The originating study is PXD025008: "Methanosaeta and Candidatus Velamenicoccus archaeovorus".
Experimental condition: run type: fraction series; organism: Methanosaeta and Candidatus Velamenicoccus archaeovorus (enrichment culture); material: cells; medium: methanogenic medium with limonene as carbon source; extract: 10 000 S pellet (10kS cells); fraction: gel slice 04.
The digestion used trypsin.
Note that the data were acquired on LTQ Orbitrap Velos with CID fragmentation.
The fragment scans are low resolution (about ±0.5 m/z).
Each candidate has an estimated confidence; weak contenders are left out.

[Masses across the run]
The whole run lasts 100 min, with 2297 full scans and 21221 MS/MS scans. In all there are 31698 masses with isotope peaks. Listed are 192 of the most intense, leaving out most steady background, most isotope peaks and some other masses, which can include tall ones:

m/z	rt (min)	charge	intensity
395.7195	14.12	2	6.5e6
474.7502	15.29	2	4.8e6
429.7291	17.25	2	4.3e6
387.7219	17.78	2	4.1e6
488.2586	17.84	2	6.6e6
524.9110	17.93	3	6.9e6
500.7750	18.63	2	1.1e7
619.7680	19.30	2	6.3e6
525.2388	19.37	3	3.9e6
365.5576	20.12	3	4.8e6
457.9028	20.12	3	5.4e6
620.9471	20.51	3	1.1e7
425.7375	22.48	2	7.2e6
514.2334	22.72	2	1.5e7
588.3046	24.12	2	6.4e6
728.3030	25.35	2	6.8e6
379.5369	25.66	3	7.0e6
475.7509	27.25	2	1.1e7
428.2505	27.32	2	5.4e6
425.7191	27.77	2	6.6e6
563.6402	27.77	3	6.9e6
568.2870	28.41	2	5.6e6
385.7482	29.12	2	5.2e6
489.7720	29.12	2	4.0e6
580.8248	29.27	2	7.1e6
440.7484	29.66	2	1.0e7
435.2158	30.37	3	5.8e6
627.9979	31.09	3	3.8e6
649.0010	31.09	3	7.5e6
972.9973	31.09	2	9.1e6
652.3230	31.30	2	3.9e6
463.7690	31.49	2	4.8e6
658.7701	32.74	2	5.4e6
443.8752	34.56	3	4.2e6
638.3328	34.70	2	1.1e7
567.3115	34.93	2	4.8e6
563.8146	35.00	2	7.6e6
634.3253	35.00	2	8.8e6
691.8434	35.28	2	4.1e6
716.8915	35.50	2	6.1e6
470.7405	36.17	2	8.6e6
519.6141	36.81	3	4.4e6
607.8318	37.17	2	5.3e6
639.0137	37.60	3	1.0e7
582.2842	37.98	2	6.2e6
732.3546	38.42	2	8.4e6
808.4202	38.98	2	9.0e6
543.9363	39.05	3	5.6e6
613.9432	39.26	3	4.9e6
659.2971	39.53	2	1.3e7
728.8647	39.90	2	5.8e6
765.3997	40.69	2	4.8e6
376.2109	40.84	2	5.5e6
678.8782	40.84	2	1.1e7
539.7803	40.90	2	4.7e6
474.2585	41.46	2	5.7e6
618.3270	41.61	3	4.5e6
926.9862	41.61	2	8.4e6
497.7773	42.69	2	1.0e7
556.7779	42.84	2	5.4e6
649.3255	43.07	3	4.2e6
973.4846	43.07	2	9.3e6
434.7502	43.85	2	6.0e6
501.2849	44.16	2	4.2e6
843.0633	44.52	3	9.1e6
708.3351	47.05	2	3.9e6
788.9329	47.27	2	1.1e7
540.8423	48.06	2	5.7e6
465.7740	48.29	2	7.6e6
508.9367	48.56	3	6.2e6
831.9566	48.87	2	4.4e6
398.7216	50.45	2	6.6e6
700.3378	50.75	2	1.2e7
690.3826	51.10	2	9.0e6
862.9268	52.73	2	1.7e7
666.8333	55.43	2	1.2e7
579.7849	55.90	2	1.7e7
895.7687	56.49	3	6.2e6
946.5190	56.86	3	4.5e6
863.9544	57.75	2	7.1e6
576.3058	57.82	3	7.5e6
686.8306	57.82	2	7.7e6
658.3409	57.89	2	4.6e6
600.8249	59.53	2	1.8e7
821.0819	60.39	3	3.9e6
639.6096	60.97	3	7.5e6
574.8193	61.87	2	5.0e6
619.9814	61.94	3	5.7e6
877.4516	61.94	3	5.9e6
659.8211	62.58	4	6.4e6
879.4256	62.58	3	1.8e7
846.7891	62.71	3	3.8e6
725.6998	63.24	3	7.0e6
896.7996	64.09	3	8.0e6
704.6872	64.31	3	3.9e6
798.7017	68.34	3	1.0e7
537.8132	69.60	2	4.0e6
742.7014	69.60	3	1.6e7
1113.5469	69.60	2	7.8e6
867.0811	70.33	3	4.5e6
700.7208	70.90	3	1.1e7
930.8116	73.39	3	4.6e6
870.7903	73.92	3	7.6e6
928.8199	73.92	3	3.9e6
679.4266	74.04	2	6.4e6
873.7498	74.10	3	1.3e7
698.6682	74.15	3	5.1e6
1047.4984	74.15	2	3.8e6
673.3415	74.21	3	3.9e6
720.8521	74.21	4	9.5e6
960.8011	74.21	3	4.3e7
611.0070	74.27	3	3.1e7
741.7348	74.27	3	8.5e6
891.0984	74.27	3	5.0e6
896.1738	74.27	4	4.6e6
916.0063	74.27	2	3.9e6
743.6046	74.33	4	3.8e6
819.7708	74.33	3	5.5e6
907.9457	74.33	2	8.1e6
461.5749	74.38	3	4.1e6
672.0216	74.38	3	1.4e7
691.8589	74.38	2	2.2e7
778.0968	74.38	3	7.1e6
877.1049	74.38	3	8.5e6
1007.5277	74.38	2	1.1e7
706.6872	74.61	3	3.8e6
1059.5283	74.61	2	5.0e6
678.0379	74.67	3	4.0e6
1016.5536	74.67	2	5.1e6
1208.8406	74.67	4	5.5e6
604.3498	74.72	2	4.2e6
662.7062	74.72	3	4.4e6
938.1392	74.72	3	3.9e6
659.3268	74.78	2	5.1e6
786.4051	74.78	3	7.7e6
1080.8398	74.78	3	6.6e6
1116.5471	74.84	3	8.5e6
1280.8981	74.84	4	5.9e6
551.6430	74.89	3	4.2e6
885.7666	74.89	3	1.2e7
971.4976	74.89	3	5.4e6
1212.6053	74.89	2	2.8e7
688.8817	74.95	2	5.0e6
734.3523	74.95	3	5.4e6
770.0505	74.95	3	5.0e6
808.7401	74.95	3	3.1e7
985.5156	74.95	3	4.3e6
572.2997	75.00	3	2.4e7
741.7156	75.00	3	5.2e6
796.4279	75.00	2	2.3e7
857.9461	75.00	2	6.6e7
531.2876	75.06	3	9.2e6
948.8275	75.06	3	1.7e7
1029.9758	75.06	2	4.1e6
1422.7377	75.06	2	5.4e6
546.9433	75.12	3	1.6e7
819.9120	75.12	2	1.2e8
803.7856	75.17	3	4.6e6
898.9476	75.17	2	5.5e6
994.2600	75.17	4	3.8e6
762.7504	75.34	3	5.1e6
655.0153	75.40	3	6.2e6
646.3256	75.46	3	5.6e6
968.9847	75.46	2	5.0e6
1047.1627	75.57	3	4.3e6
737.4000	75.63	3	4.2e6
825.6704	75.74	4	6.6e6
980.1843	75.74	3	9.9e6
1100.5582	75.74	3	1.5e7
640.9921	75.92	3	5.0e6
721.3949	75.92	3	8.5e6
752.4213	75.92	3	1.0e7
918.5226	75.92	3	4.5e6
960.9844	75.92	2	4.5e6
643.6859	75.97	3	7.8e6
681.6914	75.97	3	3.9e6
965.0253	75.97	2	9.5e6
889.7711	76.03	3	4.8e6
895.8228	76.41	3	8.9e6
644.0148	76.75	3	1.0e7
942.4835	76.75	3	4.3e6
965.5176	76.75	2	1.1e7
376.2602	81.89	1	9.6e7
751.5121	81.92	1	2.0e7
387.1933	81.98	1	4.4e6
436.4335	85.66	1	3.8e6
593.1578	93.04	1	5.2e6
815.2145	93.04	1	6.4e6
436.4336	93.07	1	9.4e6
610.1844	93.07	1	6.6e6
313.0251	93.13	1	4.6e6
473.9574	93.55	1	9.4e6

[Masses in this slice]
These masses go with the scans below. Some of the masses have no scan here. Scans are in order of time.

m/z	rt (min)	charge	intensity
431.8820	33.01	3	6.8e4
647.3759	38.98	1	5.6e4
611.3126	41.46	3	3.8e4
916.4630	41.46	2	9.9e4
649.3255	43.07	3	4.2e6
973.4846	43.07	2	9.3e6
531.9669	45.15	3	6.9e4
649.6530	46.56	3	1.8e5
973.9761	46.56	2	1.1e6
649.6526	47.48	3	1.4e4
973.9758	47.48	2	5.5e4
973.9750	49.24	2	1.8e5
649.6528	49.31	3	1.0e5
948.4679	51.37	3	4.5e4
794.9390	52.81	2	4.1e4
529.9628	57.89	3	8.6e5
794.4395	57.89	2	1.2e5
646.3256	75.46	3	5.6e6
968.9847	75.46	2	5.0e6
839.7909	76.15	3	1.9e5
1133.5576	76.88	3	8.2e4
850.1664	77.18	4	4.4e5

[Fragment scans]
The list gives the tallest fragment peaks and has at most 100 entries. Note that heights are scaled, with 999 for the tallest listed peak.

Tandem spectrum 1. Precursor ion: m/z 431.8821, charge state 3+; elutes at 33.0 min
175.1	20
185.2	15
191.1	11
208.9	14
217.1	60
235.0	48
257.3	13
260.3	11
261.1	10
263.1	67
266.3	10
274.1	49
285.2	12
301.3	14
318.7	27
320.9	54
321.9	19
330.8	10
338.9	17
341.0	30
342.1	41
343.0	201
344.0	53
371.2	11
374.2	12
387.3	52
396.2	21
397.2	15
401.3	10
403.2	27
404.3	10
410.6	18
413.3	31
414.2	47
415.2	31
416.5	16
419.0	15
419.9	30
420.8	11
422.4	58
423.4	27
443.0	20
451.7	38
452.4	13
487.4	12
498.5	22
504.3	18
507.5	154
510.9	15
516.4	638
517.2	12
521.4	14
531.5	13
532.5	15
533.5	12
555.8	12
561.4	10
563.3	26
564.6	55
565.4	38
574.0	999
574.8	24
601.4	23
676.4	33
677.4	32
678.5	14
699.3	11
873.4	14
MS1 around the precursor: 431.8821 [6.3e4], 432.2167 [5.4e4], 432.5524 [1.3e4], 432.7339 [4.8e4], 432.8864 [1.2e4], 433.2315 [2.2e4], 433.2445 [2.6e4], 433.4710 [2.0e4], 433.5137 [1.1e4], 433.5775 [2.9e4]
Peaks accounted for:
  235.0 a2
  263.1 b2
  274.1 y2
  387.3 y6^2
  403.2 y3
  404.3 y3 13C
  451.7 y7^2
  507.5 y8-18^2
  516.4 y8^2
  574.0 y9^2
Candidate: FDEELEKEVR (prob. 99%)

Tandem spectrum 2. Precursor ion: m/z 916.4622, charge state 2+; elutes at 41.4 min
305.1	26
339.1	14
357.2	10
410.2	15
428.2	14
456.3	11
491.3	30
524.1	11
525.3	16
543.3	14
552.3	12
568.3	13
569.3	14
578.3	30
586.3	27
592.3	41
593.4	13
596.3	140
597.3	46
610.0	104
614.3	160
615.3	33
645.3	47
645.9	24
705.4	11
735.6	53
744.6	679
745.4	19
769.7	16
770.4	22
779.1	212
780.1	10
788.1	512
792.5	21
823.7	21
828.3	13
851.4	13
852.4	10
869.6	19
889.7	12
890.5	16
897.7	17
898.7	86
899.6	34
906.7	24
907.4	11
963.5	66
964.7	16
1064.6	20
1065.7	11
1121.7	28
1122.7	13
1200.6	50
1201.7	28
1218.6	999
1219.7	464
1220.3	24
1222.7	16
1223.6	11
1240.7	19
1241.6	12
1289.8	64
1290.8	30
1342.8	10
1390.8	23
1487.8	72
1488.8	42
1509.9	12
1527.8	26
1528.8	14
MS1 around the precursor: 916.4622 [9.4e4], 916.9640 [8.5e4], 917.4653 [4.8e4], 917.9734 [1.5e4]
Peaks accounted for:
  305.1 y3
  491.3 y5
  586.3 a6
  592.3 y6
  593.4 y6 13C
  596.3 b6-18
  610.0 y13^2
  614.3 b6
  615.3 b6 13C
  645.3 y14^2
  744.6 y16^2
  779.1 y17-18^2
  788.1 y17^2
  792.5 y8
  823.7 y18^2
  963.5 y10
  964.7 y10 13C
  1121.7 y12
  1122.7 y12 13C
  1200.6 y13-18
  1218.6 y13
  1219.7 y13 13C
  1289.8 y14
  1290.8 y14 13C
  1390.8 y15
  1487.8 y16
  1488.8 y16 13C
  1527.8 b16
  1528.8 b16 13C
Candidate: WASPTAPGTGNSITSVTGK (prob. 99%)

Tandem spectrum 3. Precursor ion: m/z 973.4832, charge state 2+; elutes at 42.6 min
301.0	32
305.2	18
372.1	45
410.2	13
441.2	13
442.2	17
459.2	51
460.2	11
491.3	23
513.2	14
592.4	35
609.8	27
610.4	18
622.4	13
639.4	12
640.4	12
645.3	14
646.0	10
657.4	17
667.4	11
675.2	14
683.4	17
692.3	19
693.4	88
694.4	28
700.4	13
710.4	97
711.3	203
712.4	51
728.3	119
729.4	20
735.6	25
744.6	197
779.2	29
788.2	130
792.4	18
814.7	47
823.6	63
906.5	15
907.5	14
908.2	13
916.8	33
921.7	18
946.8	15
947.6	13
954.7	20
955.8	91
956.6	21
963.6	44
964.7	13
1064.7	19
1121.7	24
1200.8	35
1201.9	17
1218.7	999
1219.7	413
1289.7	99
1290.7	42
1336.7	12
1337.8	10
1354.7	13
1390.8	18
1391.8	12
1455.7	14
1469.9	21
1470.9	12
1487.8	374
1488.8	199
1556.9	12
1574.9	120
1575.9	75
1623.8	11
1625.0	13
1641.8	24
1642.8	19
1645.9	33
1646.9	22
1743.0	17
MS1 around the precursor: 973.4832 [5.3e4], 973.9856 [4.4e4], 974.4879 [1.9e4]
Relative to scan 2, this peptide measures about 114.04 Da heavier. The peaks in common include that scan's y12, y13, y13^2, y14, y16, y16^2, y17^2 and y18^2. Shifted by that mass: that scan's b6 to 728.3 (b7 here), b16 to 1641.8 (b17 here).
Peaks accounted for:
  372.1 b3
  459.2 b4
  460.2 b4 13C
  491.3 y5
  592.4 y6
  609.8 y13^2
  710.4 b7-18
  711.3 b7-17
  712.4 b7-17 13C
  728.3 b7
  729.4 b7 13C
  735.6 y16-18^2
  744.6 y16^2
  779.2 y17-18^2
  788.2 y17^2
  814.7 y18-18^2
  823.6 y18^2
  916.8 y19^2
  963.6 y10
  964.7 y10 13C
  1121.7 y12
  1200.8 y13-18
  1201.9 y13-18 13C
  1218.7 y13
  1219.7 y13 13C
  1289.7 y14
  1290.7 y14 13C
  1354.7 b14
  1455.7 b15
  1469.9 y16-18
  1470.9 y16-18 13C
  1487.8 y16
  1488.8 y16 13C
  1574.9 y17
  1575.9 y17 13C
  1641.8 b17
  1642.8 b17 13C
  1645.9 y18
  1646.9 y18 13C
Candidate: NWASPTAPGTGNSITSVTGK (prob. 99%)

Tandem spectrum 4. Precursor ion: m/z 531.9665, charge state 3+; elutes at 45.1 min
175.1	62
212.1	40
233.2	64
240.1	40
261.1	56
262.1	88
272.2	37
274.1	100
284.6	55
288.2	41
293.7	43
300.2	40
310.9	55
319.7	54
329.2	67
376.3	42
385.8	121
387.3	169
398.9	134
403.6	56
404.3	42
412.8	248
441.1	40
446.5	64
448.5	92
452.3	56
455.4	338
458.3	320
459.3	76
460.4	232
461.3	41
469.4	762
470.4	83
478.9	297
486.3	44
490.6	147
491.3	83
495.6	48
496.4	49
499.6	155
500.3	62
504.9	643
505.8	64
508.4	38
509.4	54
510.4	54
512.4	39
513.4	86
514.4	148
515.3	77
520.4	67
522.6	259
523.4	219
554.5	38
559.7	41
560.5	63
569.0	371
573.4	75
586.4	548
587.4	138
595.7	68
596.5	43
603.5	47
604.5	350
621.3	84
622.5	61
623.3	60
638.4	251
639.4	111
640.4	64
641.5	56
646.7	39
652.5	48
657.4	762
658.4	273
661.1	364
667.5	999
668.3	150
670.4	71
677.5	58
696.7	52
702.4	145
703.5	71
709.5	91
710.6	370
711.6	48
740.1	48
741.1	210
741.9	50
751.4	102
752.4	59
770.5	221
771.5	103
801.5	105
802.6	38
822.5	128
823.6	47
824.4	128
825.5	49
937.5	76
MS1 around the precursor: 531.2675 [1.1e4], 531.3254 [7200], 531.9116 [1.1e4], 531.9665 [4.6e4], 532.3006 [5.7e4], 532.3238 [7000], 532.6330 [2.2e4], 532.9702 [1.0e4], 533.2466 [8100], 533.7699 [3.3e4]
Peaks accounted for:
  175.1 y1
  274.1 y2
  385.8 y7^2
  387.3 y3
  412.8 b7^2
  452.3 b4
  458.3 y4
  459.3 y4 13C
  460.4 b8-18^2
  469.4 b8^2
  478.9 y8^2
  504.9 b9^2
  569.0 b10^2
  586.4 y5
  587.4 y5 13C
  604.5 b11^2
  621.3 b6-17
  638.4 b6
  657.4 y6
  658.4 y6 13C
  661.1 b12^2
  710.6 b13^2
  770.5 y7
  771.5 y7 13C
  824.4 b7
  825.5 b7 13C
  937.5 b8
Candidate: HKGESVWLAQALVR (prob. 99%)

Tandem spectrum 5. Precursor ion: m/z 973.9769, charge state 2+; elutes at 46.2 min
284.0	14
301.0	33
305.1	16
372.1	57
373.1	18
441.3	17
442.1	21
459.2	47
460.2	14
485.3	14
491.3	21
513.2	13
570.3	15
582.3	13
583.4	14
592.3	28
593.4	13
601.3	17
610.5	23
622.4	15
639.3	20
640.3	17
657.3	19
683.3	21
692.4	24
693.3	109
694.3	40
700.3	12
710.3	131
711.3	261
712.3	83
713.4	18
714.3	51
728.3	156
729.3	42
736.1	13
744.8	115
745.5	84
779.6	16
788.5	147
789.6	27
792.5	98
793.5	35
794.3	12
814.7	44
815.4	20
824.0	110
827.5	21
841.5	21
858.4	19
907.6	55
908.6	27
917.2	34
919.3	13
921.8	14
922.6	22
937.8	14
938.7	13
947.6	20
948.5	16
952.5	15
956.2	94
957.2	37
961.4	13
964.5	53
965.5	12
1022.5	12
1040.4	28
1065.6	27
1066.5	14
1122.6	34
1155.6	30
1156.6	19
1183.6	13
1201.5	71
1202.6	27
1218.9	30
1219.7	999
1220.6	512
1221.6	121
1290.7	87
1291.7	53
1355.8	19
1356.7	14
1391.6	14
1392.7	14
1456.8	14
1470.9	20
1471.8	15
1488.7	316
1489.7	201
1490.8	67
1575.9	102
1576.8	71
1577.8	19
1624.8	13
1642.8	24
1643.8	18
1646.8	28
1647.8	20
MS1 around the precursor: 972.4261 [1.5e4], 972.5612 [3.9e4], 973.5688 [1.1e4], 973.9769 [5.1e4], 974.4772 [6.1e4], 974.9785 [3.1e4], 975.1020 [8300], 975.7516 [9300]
Relative to scan 3, the neutral mass is about 0.99 Da heavier. The peaks in common include scan 3's b4, b7, y5, y6, y16^2, y17^2, y18^2 and y19^2.
Peaks accounted for:
  301.0 b2
  372.1 b3
  373.1 b3 13C
  442.1 b4-17
  459.2 b4
  460.2 b4 13C
  491.3 y5
  592.3 y6
  593.4 y6 13C
  610.5 y13^2
  639.3 b6-18
  710.3 b7-18
  711.3 b7-17
  712.3 b7-17 13C
  728.3 b7
  729.3 b7 13C
  744.8 y16^2
  788.5 y17^2
  792.5 y8
  793.5 y8 13C
  824.0 y18^2
  907.6 y9
  908.6 y9 13C
  917.2 y19^2
  964.5 y10
  1040.4 b11
  1065.6 y11
  1066.5 y11 13C
  1122.6 y12
  1155.6 b12
  1156.6 b12 13C
  1201.5 y13-18
  1219.7 y13
  1220.6 y13 13C
  1290.7 y14
  1291.7 y14 13C
  1470.9 y16-18
  1488.7 y16
  1489.7 y16 13C
  1575.9 y17
  1576.8 y17 13C
  1642.8 b17
  1643.8 b17 13C
  1646.8 y18
  1647.8 y18 13C
Candidate: NWASPTAPGTGN[Deamidated]SITSVTGK (prob. 98%)

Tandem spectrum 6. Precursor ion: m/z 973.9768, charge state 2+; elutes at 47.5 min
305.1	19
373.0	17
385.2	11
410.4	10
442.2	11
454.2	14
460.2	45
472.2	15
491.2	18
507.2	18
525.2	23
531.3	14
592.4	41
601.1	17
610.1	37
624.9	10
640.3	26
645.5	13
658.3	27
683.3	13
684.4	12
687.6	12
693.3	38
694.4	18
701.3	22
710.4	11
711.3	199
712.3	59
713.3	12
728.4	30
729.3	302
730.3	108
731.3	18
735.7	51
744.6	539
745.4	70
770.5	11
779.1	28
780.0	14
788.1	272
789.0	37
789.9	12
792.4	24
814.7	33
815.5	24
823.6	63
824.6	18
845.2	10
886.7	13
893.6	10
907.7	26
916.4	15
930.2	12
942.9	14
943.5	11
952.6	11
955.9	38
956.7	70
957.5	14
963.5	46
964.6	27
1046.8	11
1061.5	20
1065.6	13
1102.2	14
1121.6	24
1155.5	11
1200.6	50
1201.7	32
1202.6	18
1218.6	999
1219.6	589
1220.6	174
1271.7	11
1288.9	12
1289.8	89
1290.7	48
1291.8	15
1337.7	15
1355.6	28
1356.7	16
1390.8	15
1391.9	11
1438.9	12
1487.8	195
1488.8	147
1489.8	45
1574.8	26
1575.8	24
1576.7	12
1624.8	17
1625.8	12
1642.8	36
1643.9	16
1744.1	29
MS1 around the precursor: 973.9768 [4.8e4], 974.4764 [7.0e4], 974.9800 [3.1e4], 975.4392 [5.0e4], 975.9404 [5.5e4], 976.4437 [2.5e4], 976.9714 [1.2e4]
The same precursor as scan 5. A modification may sit on another residue here, which would move the fragments between the two sites. The peaks in common include that scan's b17, y6, y8, y16^2, y17^2 and y18^2.
Peaks accounted for:
  460.2 b4
  592.4 y6
  640.3 b6-18
  658.3 b6
  701.3 a7
  711.3 b7-18
  729.3 b7
  730.3 b7 13C
  744.6 y16^2
  779.1 y17-18^2
  788.1 y17^2
  792.4 y8
  823.6 y18^2
  963.5 y10
  964.6 y10 13C
  1121.6 y12
  1200.6 y13-18
  1201.7 y13-18 13C
  1218.6 y13
  1219.6 y13 13C
  1289.8 y14
  1290.7 y14 13C
  1355.6 b14
  1356.7 b14 13C
  1487.8 y16
  1488.8 y16 13C
  1574.8 y17
  1575.8 y17 13C
  1642.8 b17
  1643.9 b17 13C
Candidate: N[Deamidated]WASPTAPGTGNSITSVTGK (prob. 99%)

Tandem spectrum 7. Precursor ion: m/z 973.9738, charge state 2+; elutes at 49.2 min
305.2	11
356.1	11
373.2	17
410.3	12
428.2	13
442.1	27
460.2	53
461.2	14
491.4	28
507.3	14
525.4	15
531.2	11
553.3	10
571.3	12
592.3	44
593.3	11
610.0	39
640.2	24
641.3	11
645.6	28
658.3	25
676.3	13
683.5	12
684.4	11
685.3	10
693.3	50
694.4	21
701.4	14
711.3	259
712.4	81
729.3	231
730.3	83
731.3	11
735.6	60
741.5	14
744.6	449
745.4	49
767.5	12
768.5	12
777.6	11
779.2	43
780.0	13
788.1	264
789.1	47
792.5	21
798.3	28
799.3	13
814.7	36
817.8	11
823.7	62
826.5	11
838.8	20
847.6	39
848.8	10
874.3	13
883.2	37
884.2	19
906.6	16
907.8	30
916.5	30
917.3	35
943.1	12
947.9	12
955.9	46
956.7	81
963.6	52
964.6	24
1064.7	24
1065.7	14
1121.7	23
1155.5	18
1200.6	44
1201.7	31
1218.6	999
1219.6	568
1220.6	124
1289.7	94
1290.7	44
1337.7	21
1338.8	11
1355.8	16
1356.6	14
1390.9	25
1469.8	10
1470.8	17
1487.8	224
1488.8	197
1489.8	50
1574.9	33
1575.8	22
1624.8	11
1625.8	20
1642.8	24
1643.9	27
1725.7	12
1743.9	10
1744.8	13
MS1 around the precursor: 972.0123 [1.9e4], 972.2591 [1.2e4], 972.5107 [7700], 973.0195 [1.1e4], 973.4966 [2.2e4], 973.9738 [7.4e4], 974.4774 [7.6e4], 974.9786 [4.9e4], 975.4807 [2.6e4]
Same precursor as scan 6, but 2 min later. The peaks in common include that scan's y12, y13, y14, y16, y16^2, y17, y17^2 and y18^2.
Peaks accounted for:
  305.2 y3
  442.1 b4-18
  460.2 b4
  461.2 b4 13C
  491.4 y5
  592.3 y6
  593.3 y6 13C
  610.0 y13^2
  640.2 b6-18
  658.3 b6
  711.3 b7-18
  729.3 b7
  730.3 b7 13C
  744.6 y16^2
  788.1 y17^2
  792.5 y8
  823.7 y18^2
  916.5 y19^2
  963.6 y10
  964.6 y10 13C
  1064.7 y11
  1065.7 y11 13C
  1121.7 y12
  1200.6 y13-18
  1218.6 y13
  1219.6 y13 13C
  1289.7 y14
  1290.7 y14 13C
  1337.7 b14-18
  1338.8 b14-18 13C
  1487.8 y16
  1488.8 y16 13C
  1574.9 y17
  1575.8 y17 13C
  1625.8 b17-17
  1642.8 b17
  1643.9 b17 13C
  1743.9 b18
  1744.8 b18 13C
Candidate: N[Deamidated]WASPTAPGTGNSITSVTGK (prob. 95%)

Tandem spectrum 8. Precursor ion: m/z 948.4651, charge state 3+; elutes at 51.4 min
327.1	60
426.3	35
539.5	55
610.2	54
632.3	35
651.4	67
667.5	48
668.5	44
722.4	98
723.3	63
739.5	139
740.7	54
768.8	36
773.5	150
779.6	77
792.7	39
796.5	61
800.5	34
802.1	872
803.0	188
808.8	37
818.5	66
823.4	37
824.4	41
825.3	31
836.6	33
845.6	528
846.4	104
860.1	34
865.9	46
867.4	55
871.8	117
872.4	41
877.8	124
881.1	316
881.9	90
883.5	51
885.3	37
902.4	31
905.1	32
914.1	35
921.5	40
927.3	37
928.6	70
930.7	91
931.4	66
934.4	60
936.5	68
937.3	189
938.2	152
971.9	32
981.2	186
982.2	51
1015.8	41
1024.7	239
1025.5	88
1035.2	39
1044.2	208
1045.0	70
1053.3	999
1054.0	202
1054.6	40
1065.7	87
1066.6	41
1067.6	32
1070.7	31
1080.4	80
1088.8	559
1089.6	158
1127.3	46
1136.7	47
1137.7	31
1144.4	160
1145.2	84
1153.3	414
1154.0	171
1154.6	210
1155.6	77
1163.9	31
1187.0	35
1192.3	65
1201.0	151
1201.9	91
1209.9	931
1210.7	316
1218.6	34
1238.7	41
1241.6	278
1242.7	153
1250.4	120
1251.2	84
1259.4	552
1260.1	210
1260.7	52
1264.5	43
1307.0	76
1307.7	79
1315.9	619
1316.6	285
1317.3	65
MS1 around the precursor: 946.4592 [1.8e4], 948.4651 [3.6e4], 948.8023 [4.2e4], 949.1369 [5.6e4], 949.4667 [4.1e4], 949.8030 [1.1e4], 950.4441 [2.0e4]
Peaks accounted for:
  327.1 b3
  426.3 b4
  539.5 b5
  632.3 y5
  722.4 b7-17
  739.5 b7
  740.7 b7 13C
  773.5 y14^2
  796.5 b8
  802.1 y15^2
  818.5 y7
  845.6 y16^2
  877.8 y26^3
  881.1 y17^2
  883.5 b9
  937.3 y18^2
  981.2 y19^2
  1024.7 y20^2
  1044.2 y21-18^2
  1053.3 y21^2
  1065.7 b11-18
  1088.8 y22^2
  1153.3 y23^2
  1154.6 b12
  1155.6 b12 13C
  1209.9 y24^2
  1241.6 b13
  1242.7 b13 13C
  1259.4 y25^2
  1315.9 y26^2
  1316.6 y12-17
Candidate: NVLVLEAGSSLASGPDDGNTQGEELDKK (prob. 99%)

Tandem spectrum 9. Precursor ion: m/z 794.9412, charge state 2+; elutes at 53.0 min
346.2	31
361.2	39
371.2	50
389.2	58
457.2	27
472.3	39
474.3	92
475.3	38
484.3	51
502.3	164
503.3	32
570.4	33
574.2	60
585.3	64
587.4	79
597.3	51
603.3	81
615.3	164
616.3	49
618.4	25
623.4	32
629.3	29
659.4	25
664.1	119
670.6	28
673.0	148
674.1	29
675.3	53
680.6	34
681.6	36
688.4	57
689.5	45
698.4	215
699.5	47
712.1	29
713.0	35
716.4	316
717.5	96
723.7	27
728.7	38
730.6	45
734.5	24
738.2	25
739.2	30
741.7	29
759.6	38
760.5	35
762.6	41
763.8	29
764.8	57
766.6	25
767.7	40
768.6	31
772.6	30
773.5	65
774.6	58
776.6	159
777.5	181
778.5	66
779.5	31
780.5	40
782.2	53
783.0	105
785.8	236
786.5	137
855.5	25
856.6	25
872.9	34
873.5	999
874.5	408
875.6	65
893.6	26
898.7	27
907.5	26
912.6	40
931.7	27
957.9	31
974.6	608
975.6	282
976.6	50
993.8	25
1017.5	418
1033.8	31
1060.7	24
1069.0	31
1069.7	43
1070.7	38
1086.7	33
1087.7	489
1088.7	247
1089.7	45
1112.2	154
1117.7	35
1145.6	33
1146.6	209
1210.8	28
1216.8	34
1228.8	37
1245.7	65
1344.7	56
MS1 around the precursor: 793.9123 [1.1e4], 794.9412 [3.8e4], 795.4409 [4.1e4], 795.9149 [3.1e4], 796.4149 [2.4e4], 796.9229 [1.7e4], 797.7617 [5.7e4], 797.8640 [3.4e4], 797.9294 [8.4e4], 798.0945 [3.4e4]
Peaks accounted for:
  371.2 b4-18
  389.2 b4
  474.3 y4
  475.3 y4 13C
  484.3 b5-18
  502.3 b5
  503.3 b5 13C
  587.4 a6
  597.3 b6-18
  615.3 b6
  616.3 b6 13C
  618.4 y6
  664.1 y14-18^2
  673.0 y14^2
  688.4 a7
  698.4 b7-18
  716.4 b7
  717.5 b7 13C
  776.6 y8
  785.8 parent-18^2
  855.5 y9-18
  873.5 y9
  874.5 y9 13C
  974.6 y10
  975.6 y10 13C
  1069.7 y11-18
  1087.7 y11
  1088.7 y11 13C
  1210.8 b13-18
  1228.8 b13
  1344.7 y14
Candidate: MISGILTPTGGSISVR (prob. 99%)

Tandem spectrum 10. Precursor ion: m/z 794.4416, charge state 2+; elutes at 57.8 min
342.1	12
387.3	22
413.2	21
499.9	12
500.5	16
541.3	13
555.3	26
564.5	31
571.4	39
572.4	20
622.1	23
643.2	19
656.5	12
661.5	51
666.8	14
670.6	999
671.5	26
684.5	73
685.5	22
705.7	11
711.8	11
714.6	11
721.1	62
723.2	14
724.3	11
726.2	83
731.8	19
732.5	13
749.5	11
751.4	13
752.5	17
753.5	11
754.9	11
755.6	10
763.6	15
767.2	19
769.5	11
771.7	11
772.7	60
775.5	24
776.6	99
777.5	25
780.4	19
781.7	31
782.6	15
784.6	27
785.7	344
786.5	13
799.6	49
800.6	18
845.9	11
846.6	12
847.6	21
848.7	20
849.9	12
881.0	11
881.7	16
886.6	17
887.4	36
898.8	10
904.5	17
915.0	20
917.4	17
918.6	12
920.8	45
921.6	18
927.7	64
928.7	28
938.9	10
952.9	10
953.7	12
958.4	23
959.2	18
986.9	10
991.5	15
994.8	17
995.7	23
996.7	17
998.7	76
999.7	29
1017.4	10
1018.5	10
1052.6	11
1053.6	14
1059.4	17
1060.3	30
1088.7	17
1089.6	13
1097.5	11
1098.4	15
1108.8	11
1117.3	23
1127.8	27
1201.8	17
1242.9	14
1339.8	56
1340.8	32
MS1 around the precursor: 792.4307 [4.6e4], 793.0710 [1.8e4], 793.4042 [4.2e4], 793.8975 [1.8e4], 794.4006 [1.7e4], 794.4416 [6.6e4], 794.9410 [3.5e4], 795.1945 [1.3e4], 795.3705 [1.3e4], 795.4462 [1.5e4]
Peaks accounted for:
  387.3 y3
  564.5 y10^2
  571.4 y5
  622.1 y11^2
  670.6 y12^2
  684.5 y6
  685.5 y6 13C
  721.1 y13^2
  785.7 parent-18^2
  799.6 y7
  800.6 y7 13C
  887.4 b8-17
  927.7 y8
  928.7 y8 13C
  998.7 y9
  999.7 y9 13C
  1127.8 y10
  1339.8 y12
  1340.8 y12 13C
Candidate: FTPDEAKDLAIVLR (prob. 99%)

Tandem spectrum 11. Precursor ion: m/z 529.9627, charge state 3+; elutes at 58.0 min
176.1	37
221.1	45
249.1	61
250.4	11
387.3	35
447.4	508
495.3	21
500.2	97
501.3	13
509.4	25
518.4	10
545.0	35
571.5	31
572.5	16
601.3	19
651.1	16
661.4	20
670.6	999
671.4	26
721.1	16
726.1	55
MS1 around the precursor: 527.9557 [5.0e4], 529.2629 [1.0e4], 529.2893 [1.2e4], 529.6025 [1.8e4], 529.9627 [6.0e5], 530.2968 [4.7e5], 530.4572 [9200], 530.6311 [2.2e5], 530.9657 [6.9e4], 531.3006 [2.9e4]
Same neutral mass as scan 10, at another charge and at about the same time. The peaks in common include scan 10's y3, y5 and y12^2.
Peaks accounted for:
  221.1 a2
  249.1 b2
  387.3 y3
  447.4 y12^3
  509.4 b9^2
  545.0 b10^2
  571.5 y5
  670.6 y12^2
Candidate: FTPDEAKDLAIVLR (prob. 99%)

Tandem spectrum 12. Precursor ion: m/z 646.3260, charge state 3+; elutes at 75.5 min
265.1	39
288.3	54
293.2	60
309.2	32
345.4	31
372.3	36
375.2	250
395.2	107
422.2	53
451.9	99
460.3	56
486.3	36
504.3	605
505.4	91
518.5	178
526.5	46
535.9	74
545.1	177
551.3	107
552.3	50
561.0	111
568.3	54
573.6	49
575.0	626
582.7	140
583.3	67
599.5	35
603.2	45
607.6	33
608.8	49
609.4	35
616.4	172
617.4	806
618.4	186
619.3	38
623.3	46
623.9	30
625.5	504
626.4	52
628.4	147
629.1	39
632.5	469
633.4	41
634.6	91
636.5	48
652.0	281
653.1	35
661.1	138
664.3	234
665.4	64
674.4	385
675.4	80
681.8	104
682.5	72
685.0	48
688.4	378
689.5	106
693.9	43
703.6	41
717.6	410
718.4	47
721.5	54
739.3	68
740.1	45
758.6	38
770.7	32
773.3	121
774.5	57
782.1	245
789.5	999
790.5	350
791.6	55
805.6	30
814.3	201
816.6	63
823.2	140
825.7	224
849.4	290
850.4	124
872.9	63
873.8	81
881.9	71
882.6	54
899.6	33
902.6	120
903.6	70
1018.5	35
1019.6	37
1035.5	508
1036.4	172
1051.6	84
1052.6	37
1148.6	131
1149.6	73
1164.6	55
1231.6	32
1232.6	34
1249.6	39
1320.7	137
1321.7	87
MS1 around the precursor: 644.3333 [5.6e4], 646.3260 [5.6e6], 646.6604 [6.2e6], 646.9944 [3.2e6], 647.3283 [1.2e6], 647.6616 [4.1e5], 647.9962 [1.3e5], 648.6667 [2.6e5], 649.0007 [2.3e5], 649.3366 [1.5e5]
Peaks accounted for:
  265.1 a2
  288.3 y2
  293.2 b2
  309.2 y5^2
  375.2 y3
  395.2 y7^2
  422.2 b3
  451.9 y8^2
  486.3 y4-18
  504.3 y4
  505.4 y4 13C
  518.5 b8^2
  545.1 y9^2
  551.3 b4
  552.3 b4 13C
  575.0 b9^2
  616.4 b10-18^2
  617.4 y5
  618.4 y5 13C
  625.5 b10^2
  628.4 y11-18^2
  652.0 b11-18^2
  661.1 b11^2
  664.3 b5
  665.4 b5 13C
  688.4 y6
  689.5 y6 13C
  693.9 y12^2
  717.6 b12^2
  721.5 b6
  758.6 y13^2
  782.1 b13^2
  789.5 y7
  790.5 y7 13C
  823.2 y14^2
  825.7 b14^2
  849.4 b7
  850.4 b7 13C
  902.6 y8
  903.6 y8 13C
  1035.5 b8
  1036.4 b8 13C
  1148.6 b9
  1149.6 b9 13C
  1231.6 b10-18
  1249.6 b10
  1320.7 b11
  1321.7 b11 13C
Candidate: YEEELGQWITAIESIR (prob. 99%)

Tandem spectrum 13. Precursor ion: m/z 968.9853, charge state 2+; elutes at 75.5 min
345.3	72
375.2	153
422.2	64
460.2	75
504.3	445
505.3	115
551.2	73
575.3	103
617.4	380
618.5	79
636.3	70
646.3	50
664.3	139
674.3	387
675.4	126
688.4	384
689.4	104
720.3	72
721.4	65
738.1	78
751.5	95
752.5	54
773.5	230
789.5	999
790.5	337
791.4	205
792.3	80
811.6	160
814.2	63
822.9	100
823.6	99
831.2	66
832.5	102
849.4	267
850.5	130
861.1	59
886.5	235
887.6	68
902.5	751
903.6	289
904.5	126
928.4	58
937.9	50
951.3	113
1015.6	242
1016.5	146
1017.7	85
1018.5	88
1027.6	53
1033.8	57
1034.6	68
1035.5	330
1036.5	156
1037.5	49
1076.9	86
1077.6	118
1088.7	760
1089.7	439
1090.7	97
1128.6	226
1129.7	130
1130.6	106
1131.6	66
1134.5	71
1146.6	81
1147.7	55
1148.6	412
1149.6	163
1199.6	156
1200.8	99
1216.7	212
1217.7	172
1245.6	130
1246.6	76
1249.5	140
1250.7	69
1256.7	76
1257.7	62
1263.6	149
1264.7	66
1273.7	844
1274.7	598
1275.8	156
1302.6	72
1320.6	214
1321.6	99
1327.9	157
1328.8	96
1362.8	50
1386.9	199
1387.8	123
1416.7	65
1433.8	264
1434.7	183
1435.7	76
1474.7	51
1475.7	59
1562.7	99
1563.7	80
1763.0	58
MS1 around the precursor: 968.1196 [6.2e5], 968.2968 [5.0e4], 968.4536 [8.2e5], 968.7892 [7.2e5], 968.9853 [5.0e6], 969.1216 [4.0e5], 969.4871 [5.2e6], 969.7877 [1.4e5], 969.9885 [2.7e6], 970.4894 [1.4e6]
The same neutral mass as scan 12, in a different charge state and at about the same time. Recurring here: scan 12's b11, y3, y4, y5, y6, y7, y8 and y14^2.
Peaks accounted for:
  375.2 y3
  422.2 b3
  504.3 y4
  505.3 y4 13C
  551.2 b4
  617.4 y5
  618.5 y5 13C
  636.3 a5
  646.3 b5-18
  664.3 b5
  688.4 y6
  689.4 y6 13C
  721.4 b6
  789.5 y7
  790.5 y7 13C
  822.9 y14^2
  832.5 b7-17
  849.4 b7
  850.5 b7 13C
  902.5 y8
  903.6 y8 13C
  1018.5 b8-17
  1035.5 b8
  1036.5 b8 13C
  1088.7 y9
  1089.7 y9 13C
  1148.6 b9
  1149.6 b9 13C
  1216.7 y10
  1217.7 y10 13C
  1249.5 b10
  1250.7 b10 13C
  1256.7 y11-17
  1257.7 y11-17 13C
  1273.7 y11
  1274.7 y11 13C
  1302.6 b11-18
  1320.6 b11
  1321.6 b11 13C
  1386.9 y12
  1387.8 y12 13C
  1416.7 b12-17
  1433.8 b12
  1434.7 b12 13C
  1562.7 b13
  1563.7 b13 13C
  1763.0 b15
Candidate: YEEELGQWITAIESIR (prob. 99%)

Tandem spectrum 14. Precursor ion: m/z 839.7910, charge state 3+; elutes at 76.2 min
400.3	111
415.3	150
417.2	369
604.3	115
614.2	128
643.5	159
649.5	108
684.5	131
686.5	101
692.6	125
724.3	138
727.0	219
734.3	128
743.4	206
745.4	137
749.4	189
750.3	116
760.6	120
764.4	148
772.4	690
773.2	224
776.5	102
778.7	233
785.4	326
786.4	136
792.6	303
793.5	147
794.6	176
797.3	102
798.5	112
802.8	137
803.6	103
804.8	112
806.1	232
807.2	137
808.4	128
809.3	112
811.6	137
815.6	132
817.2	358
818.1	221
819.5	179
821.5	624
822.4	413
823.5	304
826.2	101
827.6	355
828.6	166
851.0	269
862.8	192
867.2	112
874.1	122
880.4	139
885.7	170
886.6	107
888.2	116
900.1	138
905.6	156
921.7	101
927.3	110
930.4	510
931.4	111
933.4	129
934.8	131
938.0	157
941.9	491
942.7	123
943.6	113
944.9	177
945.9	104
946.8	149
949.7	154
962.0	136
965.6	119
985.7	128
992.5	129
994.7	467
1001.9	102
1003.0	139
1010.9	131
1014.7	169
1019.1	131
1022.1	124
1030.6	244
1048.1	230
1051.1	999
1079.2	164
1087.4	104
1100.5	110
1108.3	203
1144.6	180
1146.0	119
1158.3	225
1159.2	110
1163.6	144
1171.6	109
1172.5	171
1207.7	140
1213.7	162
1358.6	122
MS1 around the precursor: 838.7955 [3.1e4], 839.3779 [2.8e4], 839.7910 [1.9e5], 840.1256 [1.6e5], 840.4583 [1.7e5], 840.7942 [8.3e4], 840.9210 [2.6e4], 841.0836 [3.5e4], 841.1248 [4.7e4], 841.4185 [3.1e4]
Peaks accounted for:
  417.2 y3
  614.2 b6
  643.5 y5
  743.4 b7
  785.4 b15-18^2
  794.6 b15^2
  817.2 y6
  818.1 y6 13C
  851.0 b16^2
  888.2 y15^2
  930.4 y7
  931.4 y7 13C
  938.0 b17^2
  994.7 b18^2
  1001.9 y17^2
  1030.6 y18^2
  1051.1 b19^2
  1100.5 b10
  1108.3 b20^2
  1213.7 b11
Candidate: LVNMGVEPFLITSSVIC[Propionamide]LINQR (prob. 90%)

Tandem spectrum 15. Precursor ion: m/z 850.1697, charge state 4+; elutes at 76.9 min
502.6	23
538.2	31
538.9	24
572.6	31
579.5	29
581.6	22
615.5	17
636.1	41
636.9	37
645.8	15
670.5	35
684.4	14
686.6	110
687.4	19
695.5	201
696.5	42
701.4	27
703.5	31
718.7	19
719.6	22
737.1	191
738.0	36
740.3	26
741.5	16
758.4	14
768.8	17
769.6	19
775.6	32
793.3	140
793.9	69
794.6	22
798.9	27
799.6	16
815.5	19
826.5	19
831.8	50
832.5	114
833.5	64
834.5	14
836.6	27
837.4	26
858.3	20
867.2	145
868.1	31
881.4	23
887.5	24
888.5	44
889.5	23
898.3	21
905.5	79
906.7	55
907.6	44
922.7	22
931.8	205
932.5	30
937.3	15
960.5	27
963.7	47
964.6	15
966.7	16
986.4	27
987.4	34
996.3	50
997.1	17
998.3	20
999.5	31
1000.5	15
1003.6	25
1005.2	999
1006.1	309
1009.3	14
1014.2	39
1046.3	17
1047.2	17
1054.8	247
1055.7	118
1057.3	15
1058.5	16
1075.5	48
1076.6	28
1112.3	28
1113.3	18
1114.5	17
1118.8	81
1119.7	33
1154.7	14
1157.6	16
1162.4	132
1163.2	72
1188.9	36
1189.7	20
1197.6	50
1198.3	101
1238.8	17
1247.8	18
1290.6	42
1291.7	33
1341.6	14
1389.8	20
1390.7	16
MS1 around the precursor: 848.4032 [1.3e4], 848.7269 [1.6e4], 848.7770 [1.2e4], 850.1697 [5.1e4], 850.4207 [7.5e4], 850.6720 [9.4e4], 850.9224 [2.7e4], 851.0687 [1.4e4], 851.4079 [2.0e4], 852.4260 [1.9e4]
Peaks accounted for:
  686.6 y12^2
  695.5 b14^2
  701.4 b7
  737.1 y13^2
  867.2 y15^2
  881.4 y8
  905.5 b9
  931.8 y16^2
  1005.2 y17^2
  1054.8 y18^2
  1075.5 b11
  1076.6 b11 13C
  1118.8 y19^2
  1162.4 y20^2 or b12
  1197.6 y21^2
  1290.6 b13
  1291.7 b13 13C
Candidate: LGNSEAEGFVASQVFEFLTTIFEEHPSVANK (prob. 99%)

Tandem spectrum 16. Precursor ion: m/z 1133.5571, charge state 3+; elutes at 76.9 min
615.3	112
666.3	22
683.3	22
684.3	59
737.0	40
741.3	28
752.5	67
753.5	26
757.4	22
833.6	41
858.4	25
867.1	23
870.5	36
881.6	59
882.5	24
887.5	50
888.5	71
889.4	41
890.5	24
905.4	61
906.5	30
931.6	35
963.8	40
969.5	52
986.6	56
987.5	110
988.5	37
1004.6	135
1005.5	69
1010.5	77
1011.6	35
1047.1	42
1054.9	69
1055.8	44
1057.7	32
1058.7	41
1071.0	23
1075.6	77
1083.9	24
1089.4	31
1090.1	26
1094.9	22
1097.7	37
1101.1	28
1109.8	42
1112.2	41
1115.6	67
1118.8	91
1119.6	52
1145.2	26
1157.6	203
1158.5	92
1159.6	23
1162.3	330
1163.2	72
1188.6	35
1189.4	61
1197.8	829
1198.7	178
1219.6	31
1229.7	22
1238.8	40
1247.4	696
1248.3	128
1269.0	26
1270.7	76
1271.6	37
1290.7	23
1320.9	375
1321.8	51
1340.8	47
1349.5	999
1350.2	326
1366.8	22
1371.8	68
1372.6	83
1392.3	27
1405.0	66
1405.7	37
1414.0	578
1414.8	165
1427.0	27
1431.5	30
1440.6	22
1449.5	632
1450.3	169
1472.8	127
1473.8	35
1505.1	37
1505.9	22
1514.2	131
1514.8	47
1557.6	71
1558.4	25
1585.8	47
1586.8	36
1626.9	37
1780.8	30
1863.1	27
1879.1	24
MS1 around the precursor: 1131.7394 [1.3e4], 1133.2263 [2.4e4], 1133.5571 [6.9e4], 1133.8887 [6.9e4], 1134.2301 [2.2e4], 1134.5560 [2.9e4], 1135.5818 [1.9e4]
Peaks accounted for:
  615.3 y6
  752.5 y7
  753.5 y7 13C
  867.1 y15^2
  881.6 y8
  882.5 y8 13C
  887.5 b9-18
  905.4 b9
  906.5 b9 13C
  931.6 y16^2
  987.5 b10-17
  988.5 b10-17 13C
  1004.6 b10
  1005.5 b10 13C
  1010.5 y9
  1011.6 y9 13C
  1075.6 b11
  1118.8 y19^2
  1157.6 y10
  1158.5 y10 13C
  1162.3 y20^2
  1197.8 y21^2
  1247.4 y22^2
  1270.7 y11
  1271.6 y11 13C
  1290.7 b13
  1320.9 y23^2
  1349.5 y24^2
  1372.6 b14-17
  1392.3 b25^2
  1414.0 y25^2
  1449.5 y26^2
  1472.8 y13
  1473.8 y13 13C
  1514.2 y27^2
  1585.8 y14
  1586.8 y14 13C
Candidate: LGNSEAEGFVASQVFEFLTTIFEEHPSVANK picked at isotope +1 (prob. 90%)

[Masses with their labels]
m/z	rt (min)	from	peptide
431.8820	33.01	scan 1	FDEELEKEVR
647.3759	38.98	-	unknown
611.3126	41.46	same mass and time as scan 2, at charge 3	WASPTAPGTGNSITSVTGK
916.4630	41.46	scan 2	WASPTAPGTGNSITSVTGK
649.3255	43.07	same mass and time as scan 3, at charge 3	NWASPTAPGTGNSITSVTGK
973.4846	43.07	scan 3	NWASPTAPGTGNSITSVTGK
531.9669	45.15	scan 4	HKGESVWLAQALVR
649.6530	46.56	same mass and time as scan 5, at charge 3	NWASPTAPGTGN[Deamidated]SITSVTGK
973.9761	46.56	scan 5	NWASPTAPGTGN[Deamidated]SITSVTGK
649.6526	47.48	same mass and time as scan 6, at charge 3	N[Deamidated]WASPTAPGTGNSITSVTGK
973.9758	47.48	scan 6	N[Deamidated]WASPTAPGTGNSITSVTGK
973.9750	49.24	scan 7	N[Deamidated]WASPTAPGTGNSITSVTGK
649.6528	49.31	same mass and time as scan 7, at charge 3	N[Deamidated]WASPTAPGTGNSITSVTGK
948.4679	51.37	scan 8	NVLVLEAGSSLASGPDDGNTQGEELDKK
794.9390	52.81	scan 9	MISGILTPTGGSISVR
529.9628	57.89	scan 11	FTPDEAKDLAIVLR
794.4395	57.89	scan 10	FTPDEAKDLAIVLR
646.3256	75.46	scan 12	YEEELGQWITAIESIR
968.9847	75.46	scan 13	YEEELGQWITAIESIR
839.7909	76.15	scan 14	LVNMGVEPFLITSSVIC[Propionamide]LINQR
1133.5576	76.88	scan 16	LGNSEAEGFVASQVFEFLTTIFEEHPSVANK picked at isotope +1
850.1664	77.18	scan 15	LGNSEAEGFVASQVFEFLTTIFEEHPSVANK